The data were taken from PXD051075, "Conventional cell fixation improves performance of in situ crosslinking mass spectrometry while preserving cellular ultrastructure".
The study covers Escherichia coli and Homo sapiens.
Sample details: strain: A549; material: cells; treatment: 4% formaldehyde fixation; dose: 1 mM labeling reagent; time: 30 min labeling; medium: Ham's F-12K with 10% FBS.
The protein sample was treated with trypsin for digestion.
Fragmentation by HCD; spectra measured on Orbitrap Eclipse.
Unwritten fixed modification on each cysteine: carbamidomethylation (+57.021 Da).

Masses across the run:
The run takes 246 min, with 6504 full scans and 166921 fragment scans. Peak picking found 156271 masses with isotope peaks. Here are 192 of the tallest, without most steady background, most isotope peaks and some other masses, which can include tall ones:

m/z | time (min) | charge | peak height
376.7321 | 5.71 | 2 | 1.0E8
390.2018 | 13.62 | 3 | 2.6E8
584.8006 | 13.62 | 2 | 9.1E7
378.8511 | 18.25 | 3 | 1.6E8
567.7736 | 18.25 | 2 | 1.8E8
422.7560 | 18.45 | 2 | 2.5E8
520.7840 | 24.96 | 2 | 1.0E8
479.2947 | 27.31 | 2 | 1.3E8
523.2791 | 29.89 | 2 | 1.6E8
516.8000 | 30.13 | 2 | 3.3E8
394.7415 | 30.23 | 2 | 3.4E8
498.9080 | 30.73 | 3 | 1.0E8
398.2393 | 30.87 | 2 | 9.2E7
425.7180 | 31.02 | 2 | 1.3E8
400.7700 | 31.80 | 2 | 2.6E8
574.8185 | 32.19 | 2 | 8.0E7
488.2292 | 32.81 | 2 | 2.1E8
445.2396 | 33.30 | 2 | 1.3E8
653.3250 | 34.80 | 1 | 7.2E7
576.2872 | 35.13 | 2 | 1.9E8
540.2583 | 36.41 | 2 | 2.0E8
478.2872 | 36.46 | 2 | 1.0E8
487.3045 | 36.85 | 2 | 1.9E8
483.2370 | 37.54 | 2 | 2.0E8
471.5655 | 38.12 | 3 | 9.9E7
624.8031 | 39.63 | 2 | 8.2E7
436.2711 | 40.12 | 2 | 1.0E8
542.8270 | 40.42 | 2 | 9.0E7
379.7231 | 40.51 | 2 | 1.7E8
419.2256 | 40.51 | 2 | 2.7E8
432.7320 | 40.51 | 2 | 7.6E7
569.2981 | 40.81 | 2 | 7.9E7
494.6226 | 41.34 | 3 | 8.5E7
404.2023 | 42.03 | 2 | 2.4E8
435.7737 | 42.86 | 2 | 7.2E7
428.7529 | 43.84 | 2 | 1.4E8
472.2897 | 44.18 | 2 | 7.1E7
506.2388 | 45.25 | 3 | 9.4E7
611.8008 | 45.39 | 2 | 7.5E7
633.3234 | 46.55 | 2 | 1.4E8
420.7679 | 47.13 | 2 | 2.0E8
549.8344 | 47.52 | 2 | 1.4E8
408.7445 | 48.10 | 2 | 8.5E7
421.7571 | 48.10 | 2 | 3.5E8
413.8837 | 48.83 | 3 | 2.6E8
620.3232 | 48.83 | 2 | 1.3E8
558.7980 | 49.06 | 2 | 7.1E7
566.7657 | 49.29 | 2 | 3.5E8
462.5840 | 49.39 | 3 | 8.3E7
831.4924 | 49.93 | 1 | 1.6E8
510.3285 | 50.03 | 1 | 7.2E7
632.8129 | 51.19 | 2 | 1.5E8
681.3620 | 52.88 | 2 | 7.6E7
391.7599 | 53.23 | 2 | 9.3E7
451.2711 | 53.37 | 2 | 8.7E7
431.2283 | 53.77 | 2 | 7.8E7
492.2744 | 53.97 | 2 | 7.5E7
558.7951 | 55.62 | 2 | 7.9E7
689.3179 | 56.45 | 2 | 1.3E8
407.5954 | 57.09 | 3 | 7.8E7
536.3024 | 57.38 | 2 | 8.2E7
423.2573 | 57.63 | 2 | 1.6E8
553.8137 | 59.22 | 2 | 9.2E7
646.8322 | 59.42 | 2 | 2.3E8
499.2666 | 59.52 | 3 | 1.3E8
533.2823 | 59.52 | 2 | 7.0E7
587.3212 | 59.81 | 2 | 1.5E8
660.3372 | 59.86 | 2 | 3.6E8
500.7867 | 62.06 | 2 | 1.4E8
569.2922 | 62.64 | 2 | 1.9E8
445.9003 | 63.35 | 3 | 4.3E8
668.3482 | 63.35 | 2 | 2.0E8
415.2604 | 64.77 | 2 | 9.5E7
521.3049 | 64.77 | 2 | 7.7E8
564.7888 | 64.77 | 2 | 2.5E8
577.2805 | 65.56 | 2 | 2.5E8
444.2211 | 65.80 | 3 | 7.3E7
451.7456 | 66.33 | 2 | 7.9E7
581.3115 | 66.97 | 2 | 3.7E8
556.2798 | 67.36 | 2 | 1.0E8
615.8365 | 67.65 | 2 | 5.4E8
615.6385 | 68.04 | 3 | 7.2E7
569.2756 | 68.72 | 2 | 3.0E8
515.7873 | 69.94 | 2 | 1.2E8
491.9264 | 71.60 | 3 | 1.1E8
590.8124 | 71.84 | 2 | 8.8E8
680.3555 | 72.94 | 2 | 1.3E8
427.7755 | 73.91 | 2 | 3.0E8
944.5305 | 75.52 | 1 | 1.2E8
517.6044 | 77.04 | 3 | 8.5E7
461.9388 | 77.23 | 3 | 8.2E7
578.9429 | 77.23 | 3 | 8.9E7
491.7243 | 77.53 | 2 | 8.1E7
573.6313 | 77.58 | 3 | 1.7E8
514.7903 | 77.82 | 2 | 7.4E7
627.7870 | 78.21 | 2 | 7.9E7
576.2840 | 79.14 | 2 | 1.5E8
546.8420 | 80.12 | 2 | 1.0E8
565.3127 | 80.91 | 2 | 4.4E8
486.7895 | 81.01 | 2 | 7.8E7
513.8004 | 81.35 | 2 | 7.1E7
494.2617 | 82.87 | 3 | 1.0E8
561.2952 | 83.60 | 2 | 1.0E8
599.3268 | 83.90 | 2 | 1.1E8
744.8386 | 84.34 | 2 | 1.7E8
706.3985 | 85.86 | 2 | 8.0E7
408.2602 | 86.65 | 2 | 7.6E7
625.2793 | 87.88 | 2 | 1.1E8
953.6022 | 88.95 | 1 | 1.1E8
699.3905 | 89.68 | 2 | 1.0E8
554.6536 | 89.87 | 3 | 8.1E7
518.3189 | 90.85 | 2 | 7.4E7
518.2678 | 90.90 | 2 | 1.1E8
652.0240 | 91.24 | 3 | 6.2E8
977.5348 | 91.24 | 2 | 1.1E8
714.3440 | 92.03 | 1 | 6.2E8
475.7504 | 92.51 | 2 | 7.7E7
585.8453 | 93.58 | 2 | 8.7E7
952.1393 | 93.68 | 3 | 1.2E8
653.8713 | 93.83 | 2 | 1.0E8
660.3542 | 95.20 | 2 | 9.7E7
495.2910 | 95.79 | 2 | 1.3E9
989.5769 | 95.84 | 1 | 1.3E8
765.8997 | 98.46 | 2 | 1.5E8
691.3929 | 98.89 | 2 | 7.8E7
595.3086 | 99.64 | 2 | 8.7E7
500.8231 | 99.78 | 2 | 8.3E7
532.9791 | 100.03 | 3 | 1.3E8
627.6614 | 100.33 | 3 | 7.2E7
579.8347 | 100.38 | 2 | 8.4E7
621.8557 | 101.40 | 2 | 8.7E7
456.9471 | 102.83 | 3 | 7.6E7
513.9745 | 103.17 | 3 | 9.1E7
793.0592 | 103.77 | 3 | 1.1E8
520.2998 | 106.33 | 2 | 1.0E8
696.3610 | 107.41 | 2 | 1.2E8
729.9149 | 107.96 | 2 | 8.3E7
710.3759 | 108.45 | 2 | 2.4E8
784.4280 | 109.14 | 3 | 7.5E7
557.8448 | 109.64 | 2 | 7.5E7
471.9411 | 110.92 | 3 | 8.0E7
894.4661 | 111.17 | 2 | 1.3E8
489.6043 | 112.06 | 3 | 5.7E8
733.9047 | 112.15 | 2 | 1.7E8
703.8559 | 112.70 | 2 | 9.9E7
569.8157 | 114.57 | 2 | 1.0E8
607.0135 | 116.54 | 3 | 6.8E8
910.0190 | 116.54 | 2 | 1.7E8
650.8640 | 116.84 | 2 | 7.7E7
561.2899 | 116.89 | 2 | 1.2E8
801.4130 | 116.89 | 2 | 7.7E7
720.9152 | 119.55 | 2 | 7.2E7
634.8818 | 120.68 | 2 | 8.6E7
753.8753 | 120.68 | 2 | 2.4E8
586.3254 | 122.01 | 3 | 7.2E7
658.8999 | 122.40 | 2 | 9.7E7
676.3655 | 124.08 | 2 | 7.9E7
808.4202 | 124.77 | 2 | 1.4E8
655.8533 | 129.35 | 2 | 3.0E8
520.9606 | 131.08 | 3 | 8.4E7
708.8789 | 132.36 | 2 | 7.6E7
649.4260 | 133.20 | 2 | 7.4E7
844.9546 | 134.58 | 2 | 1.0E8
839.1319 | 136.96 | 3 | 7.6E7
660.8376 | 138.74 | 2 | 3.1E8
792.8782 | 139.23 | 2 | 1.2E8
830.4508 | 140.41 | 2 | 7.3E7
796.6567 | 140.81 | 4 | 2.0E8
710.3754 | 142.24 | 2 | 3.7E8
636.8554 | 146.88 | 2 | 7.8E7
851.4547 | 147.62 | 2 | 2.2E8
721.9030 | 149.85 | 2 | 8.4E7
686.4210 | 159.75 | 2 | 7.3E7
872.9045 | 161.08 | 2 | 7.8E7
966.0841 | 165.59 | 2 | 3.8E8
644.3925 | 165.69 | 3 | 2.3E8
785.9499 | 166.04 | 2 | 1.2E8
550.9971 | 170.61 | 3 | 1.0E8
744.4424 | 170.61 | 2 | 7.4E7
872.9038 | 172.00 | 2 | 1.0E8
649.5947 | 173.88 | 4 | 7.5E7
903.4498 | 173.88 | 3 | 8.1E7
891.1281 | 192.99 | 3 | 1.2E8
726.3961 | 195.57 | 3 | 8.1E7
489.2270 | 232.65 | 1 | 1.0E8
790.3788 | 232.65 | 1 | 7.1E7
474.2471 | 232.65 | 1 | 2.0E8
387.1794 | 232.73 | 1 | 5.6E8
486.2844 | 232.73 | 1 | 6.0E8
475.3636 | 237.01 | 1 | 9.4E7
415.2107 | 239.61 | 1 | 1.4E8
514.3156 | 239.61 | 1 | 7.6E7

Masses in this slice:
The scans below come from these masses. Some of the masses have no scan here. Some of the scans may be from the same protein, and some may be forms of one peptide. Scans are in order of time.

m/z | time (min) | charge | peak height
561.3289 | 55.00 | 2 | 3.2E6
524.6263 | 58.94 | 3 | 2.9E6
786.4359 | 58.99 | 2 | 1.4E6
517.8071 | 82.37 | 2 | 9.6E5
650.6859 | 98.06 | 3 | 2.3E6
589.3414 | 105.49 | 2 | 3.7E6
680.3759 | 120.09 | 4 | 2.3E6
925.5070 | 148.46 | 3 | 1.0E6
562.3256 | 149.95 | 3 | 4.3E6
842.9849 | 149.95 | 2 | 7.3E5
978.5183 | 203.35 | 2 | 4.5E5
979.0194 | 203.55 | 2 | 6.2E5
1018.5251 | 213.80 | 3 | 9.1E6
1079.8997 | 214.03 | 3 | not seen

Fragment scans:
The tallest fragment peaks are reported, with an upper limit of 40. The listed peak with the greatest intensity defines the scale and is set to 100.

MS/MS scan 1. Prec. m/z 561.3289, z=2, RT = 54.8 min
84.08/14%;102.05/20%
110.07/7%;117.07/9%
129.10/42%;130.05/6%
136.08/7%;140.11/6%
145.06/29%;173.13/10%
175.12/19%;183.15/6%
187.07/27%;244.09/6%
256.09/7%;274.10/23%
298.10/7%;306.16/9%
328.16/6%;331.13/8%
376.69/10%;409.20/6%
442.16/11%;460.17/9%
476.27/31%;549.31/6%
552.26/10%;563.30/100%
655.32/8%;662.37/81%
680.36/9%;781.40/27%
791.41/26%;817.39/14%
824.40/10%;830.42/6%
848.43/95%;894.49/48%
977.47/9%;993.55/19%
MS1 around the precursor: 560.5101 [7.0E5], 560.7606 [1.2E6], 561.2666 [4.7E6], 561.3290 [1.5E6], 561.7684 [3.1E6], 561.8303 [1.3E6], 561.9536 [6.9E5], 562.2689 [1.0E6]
Matches:
#1 KVITMFVQR [0.99]
Labelled peaks: 175.12 = y1, 549.31 = y4, 680.36 = y5, 781.40 = y6, 894.49 = y7, 993.55 = y8, 84.08 = immonium K-NH3
Further peaks fit a co-eluting peptide: SGEGEVSGLMR, 2+, precursor 561.27. Ions: 145.06 = b2, 274.10 = b3, 306.16 = y2, 331.13 = b4, 460.17 = b5, 476.27 = y4, 563.30 = y5, 662.37 = y6, 791.41 = y7, 848.43 = y8, 977.47 = y9

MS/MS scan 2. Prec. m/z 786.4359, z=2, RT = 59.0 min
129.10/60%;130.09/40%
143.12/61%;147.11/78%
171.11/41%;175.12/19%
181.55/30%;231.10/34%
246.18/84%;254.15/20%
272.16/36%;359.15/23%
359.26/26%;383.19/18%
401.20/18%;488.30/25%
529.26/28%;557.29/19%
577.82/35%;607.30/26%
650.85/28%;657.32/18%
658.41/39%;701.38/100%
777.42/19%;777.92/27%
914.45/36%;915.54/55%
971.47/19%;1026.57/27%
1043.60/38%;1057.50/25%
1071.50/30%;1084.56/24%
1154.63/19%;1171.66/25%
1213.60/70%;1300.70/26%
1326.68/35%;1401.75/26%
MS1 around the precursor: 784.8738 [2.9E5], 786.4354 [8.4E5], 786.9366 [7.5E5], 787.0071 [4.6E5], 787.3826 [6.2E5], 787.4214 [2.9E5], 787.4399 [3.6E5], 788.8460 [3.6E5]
Matches:
#1 GITEQQKEGLEIVK [0.99]
Labelled peaks: 147.11 = y1, 246.18 = y2, 359.26 = y3, 488.30 = y4, 658.41 = y6, 915.54 = y8, 1043.60 = y9, 1171.66 = y10, 1300.70 = y11, 650.85 = y11(2+), 1401.75 = y12, 701.38 = y12(2+), 171.11 = b2, 272.16 = b3, 401.20 = b4, 529.26 = b5, 657.32 = b6, 914.45 = b8, 971.47 = b9, 1084.56 = b10, 1213.60 = b11, 607.30 = b11(2+), 1326.68 = b12, 129.10 = y1-H2O, 130.09 = y1-NH3, 1026.57 = y9-NH3, 1154.63 = y10-NH3, 577.82 = y10-NH3(2+), 254.15 = b3-H2O, 383.19 = b4-H2O, 143.12 = a2, 777.42 = p-H2O(2+), 777.92 = p-NH3(2+), 231.10 = int(TE), 359.15 = int(TEQ)

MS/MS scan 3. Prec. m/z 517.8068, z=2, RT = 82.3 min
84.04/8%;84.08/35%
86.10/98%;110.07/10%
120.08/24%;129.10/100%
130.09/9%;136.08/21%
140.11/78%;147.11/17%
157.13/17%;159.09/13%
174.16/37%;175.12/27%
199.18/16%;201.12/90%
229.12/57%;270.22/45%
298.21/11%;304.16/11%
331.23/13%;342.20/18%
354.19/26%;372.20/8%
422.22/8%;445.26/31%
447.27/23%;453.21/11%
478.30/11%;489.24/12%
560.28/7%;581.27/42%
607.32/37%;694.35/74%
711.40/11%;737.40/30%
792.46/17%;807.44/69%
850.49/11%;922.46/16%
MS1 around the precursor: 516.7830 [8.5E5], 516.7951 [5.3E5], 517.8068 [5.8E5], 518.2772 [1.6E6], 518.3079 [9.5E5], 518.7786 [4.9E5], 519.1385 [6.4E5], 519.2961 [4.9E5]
Matches:
#1 K(+56.03)LCVFK(+56.03)K [0.75]
#2 anything else [0.25]
Labelled peaks: 147.11 = y1, 331.23 = y2, 478.30 = y3, 737.40 = y5, 850.49 = y6, 298.21 = b2, 129.10 = y1-H2O, 130.09 = y1-NH3, 157.13 = a1, 270.22 = a2, 84.08 = immonium K-NH3, 86.10 = immonium L/I, 120.08 = immonium F

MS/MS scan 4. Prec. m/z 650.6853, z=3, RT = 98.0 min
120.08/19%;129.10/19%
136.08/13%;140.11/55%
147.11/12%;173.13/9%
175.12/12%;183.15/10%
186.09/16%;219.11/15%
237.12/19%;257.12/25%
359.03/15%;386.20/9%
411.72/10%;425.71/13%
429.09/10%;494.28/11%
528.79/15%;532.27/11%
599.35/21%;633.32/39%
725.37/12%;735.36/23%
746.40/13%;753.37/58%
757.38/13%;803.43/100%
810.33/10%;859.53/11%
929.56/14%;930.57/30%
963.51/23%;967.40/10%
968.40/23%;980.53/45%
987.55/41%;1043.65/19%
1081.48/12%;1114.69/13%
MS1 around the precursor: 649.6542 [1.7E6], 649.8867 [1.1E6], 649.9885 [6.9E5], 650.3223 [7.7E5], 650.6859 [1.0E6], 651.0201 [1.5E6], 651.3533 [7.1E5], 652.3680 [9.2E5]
Matches:
#1 LGGHGPSFPLK(+56.03)GITEQQK [0.40]
#2 anything else [0.60]
Labelled peaks: 147.11 = y1, 532.27 = y4, 633.32 = y5, 746.40 = y6, 803.43 = y7, 987.55 = y8, 494.28 = y8(2+), 599.35 = y10(2+), 753.37 = b8, 425.71 = b9(2+), 963.51 = b10, 129.10 = y1-H2O, 386.20 = y3-NH3, 735.36 = b8-H2O, 725.37 = a8, 257.12 = int(QQ), 120.08 = immonium F

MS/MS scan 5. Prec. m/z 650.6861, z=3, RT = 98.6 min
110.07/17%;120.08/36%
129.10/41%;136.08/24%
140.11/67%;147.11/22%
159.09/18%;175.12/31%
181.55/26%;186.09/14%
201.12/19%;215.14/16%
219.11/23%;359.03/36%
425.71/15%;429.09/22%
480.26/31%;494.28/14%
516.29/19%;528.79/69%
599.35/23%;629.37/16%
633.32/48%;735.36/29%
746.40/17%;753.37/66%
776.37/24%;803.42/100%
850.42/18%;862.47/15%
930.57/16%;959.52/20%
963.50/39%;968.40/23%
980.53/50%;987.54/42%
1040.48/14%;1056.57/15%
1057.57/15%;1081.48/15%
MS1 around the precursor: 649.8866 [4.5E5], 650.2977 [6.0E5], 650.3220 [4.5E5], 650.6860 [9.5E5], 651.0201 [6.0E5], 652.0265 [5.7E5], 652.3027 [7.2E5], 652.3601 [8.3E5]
Matches:
#1 LGGHGPSFPLK(+56.03)GITEQQK [0.40]
#2 anything else [0.60]
Labelled peaks: 147.11 = y1, 633.32 = y5, 746.40 = y6, 803.42 = y7, 987.54 = y8, 494.28 = y8(2+), 599.35 = y10(2+), 753.37 = b8, 850.42 = b9, 425.71 = b9(2+), 963.50 = b10, 129.10 = y1-H2O, 735.36 = b8-H2O, 215.14 = int(IT), 110.07 = immonium H, 120.08 = immonium F

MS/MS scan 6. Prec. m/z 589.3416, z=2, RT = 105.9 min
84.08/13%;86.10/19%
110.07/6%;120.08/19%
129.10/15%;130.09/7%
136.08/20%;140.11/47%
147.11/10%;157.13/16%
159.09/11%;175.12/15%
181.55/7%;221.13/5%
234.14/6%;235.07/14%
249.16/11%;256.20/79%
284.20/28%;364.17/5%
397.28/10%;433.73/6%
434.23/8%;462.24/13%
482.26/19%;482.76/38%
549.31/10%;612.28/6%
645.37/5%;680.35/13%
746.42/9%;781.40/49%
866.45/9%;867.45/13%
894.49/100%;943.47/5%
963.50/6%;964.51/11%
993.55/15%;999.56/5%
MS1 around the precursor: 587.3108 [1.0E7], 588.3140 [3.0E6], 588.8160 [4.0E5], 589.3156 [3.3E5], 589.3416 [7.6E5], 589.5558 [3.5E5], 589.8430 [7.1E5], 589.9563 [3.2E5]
Relative to scan 1, the neutral mass is about 56.03 Da heavier. Shared peaks include that scan's y1, y4, y5, y6, y7 and y8.
Matches:
#1 K(+56.03)VITMFVQR [0.90]
Labelled peaks: 175.12 = y1, 549.31 = y4, 680.35 = y5, 781.40 = y6, 894.49 = y7, 993.55 = y8, 284.20 = b2, 397.28 = b3, 157.13 = a1, 256.20 = a2, 86.10 = immonium L/I, 120.08 = immonium F

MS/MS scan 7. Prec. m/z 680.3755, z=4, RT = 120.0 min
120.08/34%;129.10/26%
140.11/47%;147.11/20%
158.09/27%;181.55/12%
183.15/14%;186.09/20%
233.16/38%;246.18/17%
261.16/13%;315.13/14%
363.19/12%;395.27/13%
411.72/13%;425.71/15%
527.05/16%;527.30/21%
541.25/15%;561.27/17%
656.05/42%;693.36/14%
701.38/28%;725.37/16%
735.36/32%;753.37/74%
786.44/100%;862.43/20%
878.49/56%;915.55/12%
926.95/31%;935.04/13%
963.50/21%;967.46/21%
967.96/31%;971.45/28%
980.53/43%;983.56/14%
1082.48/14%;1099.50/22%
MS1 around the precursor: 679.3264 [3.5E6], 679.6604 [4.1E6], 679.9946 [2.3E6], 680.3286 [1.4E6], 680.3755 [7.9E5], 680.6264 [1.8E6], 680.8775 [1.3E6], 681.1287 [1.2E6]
Matches:
#1 LGGHGPSFPLK(+56.03)GITEQQKEGLEIVK [0.40]
#2 anything else [0.60]
Labelled peaks: 147.11 = y1, 246.18 = y2, 915.55 = y8, 701.38 = y12(2+), 786.44 = y14(2+), 878.49 = y15(2+), 935.04 = y16(2+), 983.56 = y17(2+), 656.05 = y17(3+), 753.37 = b8, 425.71 = b9(2+), 963.50 = b10, 129.10 = y1-H2O, 735.36 = b8-H2O, 725.37 = a8, 395.27 = int(PLK(+56.03)), 120.08 = immonium F

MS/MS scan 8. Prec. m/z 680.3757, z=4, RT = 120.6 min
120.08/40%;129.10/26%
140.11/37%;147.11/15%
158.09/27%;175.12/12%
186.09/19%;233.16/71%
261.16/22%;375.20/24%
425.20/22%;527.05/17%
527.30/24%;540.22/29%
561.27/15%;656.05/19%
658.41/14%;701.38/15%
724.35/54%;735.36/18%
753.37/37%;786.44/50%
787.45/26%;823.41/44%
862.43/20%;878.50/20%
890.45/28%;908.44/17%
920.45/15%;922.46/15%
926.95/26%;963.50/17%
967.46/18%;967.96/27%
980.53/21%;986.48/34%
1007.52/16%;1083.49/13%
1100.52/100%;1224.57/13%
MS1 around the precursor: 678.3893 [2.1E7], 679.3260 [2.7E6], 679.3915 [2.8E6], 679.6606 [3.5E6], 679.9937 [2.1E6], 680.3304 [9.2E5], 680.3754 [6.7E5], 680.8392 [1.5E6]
Matches:
#1 LGGHGPSFPLK(+56.03)GITEQQKEGLEIVK [0.40]
#2 anything else [0.60]
Labelled peaks: 147.11 = y1, 658.41 = y6, 787.45 = y7, 701.38 = y12(2+), 786.44 = y14(2+), 878.50 = y15(2+), 656.05 = y17(3+), 753.37 = b8, 963.50 = b10, 129.10 = y1-H2O, 735.36 = b8-H2O, 120.08 = immonium F

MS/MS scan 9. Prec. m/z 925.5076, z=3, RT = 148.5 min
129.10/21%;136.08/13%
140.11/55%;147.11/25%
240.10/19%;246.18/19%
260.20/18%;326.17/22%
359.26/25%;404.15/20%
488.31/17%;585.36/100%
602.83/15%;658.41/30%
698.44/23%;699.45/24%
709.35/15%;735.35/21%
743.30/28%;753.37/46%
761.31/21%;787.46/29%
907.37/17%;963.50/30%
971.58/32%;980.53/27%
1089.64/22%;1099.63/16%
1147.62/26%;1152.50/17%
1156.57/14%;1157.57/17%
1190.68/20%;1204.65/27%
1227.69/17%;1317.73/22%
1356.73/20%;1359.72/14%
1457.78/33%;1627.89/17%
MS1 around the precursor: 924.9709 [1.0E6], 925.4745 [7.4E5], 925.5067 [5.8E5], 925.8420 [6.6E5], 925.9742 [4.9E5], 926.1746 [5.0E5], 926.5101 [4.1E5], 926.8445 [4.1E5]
Compared with scan 2, this peptide measures about 1202.64 Da heavier. Shared peaks include scan 2's y1, y2, y3, y4 and y6.
Matches:
#1 LGGHGPSFPLK(+56.03)GITEQQK(+56.03)EGLEIVK [0.90]
Labelled peaks: 147.11 = y1, 246.18 = y2, 359.26 = y3, 488.31 = y4, 658.41 = y6, 787.46 = y7, 971.58 = y8, 1099.63 = y9, 1227.69 = y10, 1356.73 = y11, 1457.78 = y12, 1627.89 = y14, 753.37 = b8, 963.50 = b10, 1147.62 = b11, 1204.65 = b12, 602.83 = b12(2+), 1317.73 = b13, 129.10 = y1-H2O, 735.35 = b8-H2O

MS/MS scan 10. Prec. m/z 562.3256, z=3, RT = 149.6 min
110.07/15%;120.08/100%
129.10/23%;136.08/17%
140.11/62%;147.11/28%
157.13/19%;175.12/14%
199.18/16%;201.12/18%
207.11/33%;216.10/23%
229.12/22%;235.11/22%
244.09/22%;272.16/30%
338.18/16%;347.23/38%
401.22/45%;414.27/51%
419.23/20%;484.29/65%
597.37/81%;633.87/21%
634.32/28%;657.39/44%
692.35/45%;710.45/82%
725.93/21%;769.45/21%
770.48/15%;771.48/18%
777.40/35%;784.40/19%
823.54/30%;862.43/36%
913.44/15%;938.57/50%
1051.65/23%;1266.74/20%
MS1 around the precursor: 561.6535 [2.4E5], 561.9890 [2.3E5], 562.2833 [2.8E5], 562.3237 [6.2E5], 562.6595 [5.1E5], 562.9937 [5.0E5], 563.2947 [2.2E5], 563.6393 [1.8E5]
Matches:
#1 FSK(+56.03)SQLDIIIHSLK [0.90]
Labelled peaks: 147.11 = y1, 347.23 = y3, 484.29 = y4, 597.37 = y5, 710.45 = y6, 823.54 = y7, 938.57 = y8, 1051.65 = y9, 1266.74 = y11, 633.87 = y11(2+), 725.93 = y12(2+), 769.45 = y13(2+), 235.11 = b2, 419.23 = b3, 634.32 = b5, 862.43 = b7, 129.10 = y1-H2O, 401.22 = b3-H2O, 207.11 = a2, 201.12 = int(SL), 216.10 = int(SQ), 229.12 = int(LD), 272.16 = int(SK(+56.03)), 338.18 = int(IHS), 110.07 = immonium H, 120.08 = immonium F

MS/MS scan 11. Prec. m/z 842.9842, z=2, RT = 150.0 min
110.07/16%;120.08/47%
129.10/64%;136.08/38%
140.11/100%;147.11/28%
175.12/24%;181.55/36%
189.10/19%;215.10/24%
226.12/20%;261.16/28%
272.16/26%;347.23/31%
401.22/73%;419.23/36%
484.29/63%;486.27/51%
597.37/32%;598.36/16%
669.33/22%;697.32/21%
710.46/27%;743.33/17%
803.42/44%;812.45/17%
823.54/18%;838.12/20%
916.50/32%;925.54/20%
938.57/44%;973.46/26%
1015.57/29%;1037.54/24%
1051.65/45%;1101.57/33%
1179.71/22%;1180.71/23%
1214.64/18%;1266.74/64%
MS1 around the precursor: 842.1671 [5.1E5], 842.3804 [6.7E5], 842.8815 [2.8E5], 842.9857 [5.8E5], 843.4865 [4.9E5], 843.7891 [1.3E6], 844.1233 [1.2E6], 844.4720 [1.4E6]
The same neutral mass as scan 10, in a different charge state and at about the same time. Shared peaks include that scan's y3, y4, y5, y6, y7, y8, y9 and y11.
Matches:
#1 FSK(+56.03)SQLDIIIHSLK [0.90]
Labelled peaks: 147.11 = y1, 347.23 = y3, 484.29 = y4, 597.37 = y5, 710.46 = y6, 823.54 = y7, 938.57 = y8, 1051.65 = y9, 1179.71 = y10, 1266.74 = y11, 419.23 = b3, 129.10 = y1-H2O, 401.22 = b3-H2O, 272.16 = int(SK(+56.03)), 110.07 = immonium H, 120.08 = immonium F, 1180.71 = y10+i

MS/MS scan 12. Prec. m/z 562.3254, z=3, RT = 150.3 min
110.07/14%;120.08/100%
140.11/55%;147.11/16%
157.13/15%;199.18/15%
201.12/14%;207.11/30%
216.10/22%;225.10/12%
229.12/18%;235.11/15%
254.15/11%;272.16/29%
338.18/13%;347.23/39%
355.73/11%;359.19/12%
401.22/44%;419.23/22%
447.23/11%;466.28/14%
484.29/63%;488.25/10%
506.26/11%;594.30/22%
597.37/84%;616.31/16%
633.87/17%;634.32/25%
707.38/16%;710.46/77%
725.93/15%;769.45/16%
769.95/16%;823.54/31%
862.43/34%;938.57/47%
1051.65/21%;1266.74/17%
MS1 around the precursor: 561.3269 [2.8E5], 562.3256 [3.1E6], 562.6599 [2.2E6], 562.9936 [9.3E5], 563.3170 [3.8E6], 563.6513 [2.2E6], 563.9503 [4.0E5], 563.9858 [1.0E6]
The same neutral mass as scan 11, at another charge and at about the same time. Recurring here: that scan's y3, y4, y5, y6, y7, y8, y9 and y11.
Matches:
#1 FSK(+56.03)SQLDIIIHSLK [0.90]
Labelled peaks: 147.11 = y1, 347.23 = y3, 484.29 = y4, 597.37 = y5, 710.46 = y6, 355.73 = y6(2+), 823.54 = y7, 938.57 = y8, 1051.65 = y9, 1266.74 = y11, 633.87 = y11(2+), 725.93 = y12(2+), 769.45 = y13(2+), 235.11 = b2, 419.23 = b3, 506.26 = b4, 634.32 = b5, 862.43 = b7, 466.28 = y4-H2O, 401.22 = b3-H2O, 488.25 = b4-H2O, 616.31 = b5-H2O, 207.11 = a2, 201.12 = int(SL), 216.10 = int(SQ), 225.10 = int(HS), 229.12 = int(LD), 254.15 = int(SK(+56.03)-H2O), 272.16 = int(SK(+56.03)), 338.18 = int(IHS), 359.19 = int(SK(+56.03)S), 110.07 = immonium H, 120.08 = immonium F, 769.95 = y13(2+)+i

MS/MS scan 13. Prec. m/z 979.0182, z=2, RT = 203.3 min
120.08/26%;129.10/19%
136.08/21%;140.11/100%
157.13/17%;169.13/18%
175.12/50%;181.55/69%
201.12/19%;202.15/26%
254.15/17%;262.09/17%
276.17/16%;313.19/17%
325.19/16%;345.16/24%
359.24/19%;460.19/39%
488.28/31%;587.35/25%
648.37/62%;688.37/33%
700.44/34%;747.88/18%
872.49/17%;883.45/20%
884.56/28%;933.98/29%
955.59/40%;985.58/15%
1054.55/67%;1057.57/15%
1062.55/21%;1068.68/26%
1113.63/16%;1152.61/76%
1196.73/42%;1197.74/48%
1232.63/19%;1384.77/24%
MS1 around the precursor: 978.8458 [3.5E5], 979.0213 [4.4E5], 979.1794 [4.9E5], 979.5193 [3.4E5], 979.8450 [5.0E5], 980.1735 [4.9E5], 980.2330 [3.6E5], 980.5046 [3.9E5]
Matches:
#1 K(+56.03)CDISLQFFLPFSLGK at M+1 [0.40]
#2 anything else [0.60]
Labelled peaks: 648.37 = y6, 345.16 = b2, 460.19 = b3, 129.10 = y1-H2O, 157.13 = a1, 120.08 = immonium F

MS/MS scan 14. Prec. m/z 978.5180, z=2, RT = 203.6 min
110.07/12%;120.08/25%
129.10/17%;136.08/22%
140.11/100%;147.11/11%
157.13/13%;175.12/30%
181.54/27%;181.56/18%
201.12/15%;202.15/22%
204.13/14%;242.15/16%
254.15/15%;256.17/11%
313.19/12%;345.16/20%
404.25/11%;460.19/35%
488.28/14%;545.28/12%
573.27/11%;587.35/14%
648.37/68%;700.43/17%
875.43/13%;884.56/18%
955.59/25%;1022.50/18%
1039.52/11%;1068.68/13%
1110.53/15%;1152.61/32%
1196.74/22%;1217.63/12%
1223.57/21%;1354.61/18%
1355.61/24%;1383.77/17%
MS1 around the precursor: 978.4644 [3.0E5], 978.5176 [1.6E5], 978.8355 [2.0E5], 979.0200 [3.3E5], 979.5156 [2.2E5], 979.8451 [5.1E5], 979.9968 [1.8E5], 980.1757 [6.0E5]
Matches:
#1 K(+56.03)CDISLQFFLPFSLGK [0.40]
#2 anything else [0.60]
Labelled peaks: 147.11 = y1, 204.13 = y2, 404.25 = y4, 648.37 = y6, 1383.77 = y12, 345.16 = b2, 460.19 = b3, 573.27 = b4, 129.10 = y1-H2O, 157.13 = a1, 545.28 = a4, 120.08 = immonium F

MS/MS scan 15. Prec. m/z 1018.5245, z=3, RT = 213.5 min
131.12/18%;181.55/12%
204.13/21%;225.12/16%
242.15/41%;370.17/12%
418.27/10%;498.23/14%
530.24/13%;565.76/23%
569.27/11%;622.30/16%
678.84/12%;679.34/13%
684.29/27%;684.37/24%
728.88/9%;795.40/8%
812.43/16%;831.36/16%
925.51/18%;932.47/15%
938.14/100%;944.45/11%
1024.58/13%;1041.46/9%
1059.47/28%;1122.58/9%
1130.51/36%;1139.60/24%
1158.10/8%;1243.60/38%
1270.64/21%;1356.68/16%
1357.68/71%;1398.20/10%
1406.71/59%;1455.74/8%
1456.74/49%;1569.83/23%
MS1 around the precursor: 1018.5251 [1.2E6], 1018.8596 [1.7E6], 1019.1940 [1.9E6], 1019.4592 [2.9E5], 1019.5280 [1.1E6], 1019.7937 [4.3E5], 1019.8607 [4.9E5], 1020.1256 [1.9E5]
Matches:
#1 IQPGSQQADFLDALIVSMDVIQHETIGK [0.99]
Labelled peaks: 204.13 = y2, 418.27 = y4, 684.37 = y6, 812.43 = y7, 925.51 = y8, 1024.58 = y9, 1139.60 = y10, 1270.64 = y11, 1357.68 = y12, 679.34 = y12(2+), 1456.74 = y13, 728.88 = y13(2+), 1569.83 = y14, 1122.58 = y20(2+), 1158.10 = y21(2+), 1406.71 = y26(2+), 938.14 = y26(3+), 242.15 = b2, 795.40 = y7-NH3, 1398.20 = y26-NH3(2+), 225.12 = b2-NH3, 370.17 = int(QPGS), 498.23 = int(PGSQQ), 569.27 = int(PGSQQA)

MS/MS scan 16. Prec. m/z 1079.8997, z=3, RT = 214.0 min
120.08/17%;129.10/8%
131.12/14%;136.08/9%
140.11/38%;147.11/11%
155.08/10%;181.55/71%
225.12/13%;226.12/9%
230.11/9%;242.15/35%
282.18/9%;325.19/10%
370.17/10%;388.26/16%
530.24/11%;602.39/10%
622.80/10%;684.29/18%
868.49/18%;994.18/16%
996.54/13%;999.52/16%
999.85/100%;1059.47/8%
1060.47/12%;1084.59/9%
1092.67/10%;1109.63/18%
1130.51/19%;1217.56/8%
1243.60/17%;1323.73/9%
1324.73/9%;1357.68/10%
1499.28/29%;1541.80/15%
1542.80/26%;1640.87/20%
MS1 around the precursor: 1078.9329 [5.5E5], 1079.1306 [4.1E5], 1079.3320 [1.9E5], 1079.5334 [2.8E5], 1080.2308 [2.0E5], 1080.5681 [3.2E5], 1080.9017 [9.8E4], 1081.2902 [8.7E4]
Matches:
#1 IQPGSQQADFLDALIVSMDVIQHETIGK(+56.03)K [0.40]
#2 anything else [0.60]
Labelled peaks: 147.11 = y1, 388.26 = y3, 602.39 = y5, 868.49 = y7, 996.54 = y8, 1109.63 = y9, 1323.73 = y11, 1541.80 = y13, 1640.87 = y14, 999.52 = y27(3+), 242.15 = b2, 129.10 = y1-H2O, 225.12 = b2-NH3, 370.17 = int(QPGS), 120.08 = immonium F, 1324.73 = y11+i, 1542.80 = y13+i

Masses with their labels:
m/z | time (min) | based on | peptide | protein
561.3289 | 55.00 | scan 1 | KVITMFVQR | XRCC5
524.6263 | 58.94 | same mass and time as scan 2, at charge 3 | GITEQQKEGLEIVK | XRCC5
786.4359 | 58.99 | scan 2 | GITEQQKEGLEIVK | XRCC5
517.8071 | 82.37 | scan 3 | K(+56.03)LCVFK(+56.03)K (uncertain) | XRCC5, if the peptide is right
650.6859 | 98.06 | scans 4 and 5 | LGGHGPSFPLK(+56.03)GITEQQK (only a guess) | XRCC5, if the peptide is right
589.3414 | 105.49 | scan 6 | K(+56.03)VITMFVQR | XRCC5
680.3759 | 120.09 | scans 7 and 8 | LGGHGPSFPLK(+56.03)GITEQQKEGLEIVK (only a guess) | XRCC5, if the peptide is right
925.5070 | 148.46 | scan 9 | LGGHGPSFPLK(+56.03)GITEQQK(+56.03)EGLEIVK | XRCC5
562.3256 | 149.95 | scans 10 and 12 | FSK(+56.03)SQLDIIIHSLK | XRCC5
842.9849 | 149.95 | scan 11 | FSK(+56.03)SQLDIIIHSLK | XRCC5
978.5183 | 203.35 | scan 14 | K(+56.03)CDISLQFFLPFSLGK (only a guess) | XRCC5, if the peptide is right
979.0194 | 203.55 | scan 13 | K(+56.03)CDISLQFFLPFSLGK at M+1 (only a guess) | XRCC5, if the peptide is right
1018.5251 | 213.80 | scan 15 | IQPGSQQADFLDALIVSMDVIQHETIGK | XRCC5
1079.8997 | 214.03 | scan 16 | IQPGSQQADFLDALIVSMDVIQHETIGK(+56.03)K (only a guess) | XRCC5, if the peptide is right

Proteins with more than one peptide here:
- Scans 1, 2, 6, 9, 10, 11, 12 and 15: 5 peptides of X-ray repair cross-complementing protein 5 (XRCC5, P13010). These scans cover residues 36-44, 98-125, 142-155 and 185-209 of its 732 residues. Scans 3, 4, 5, 7, 8, 13, 14 and 16 may belong here too.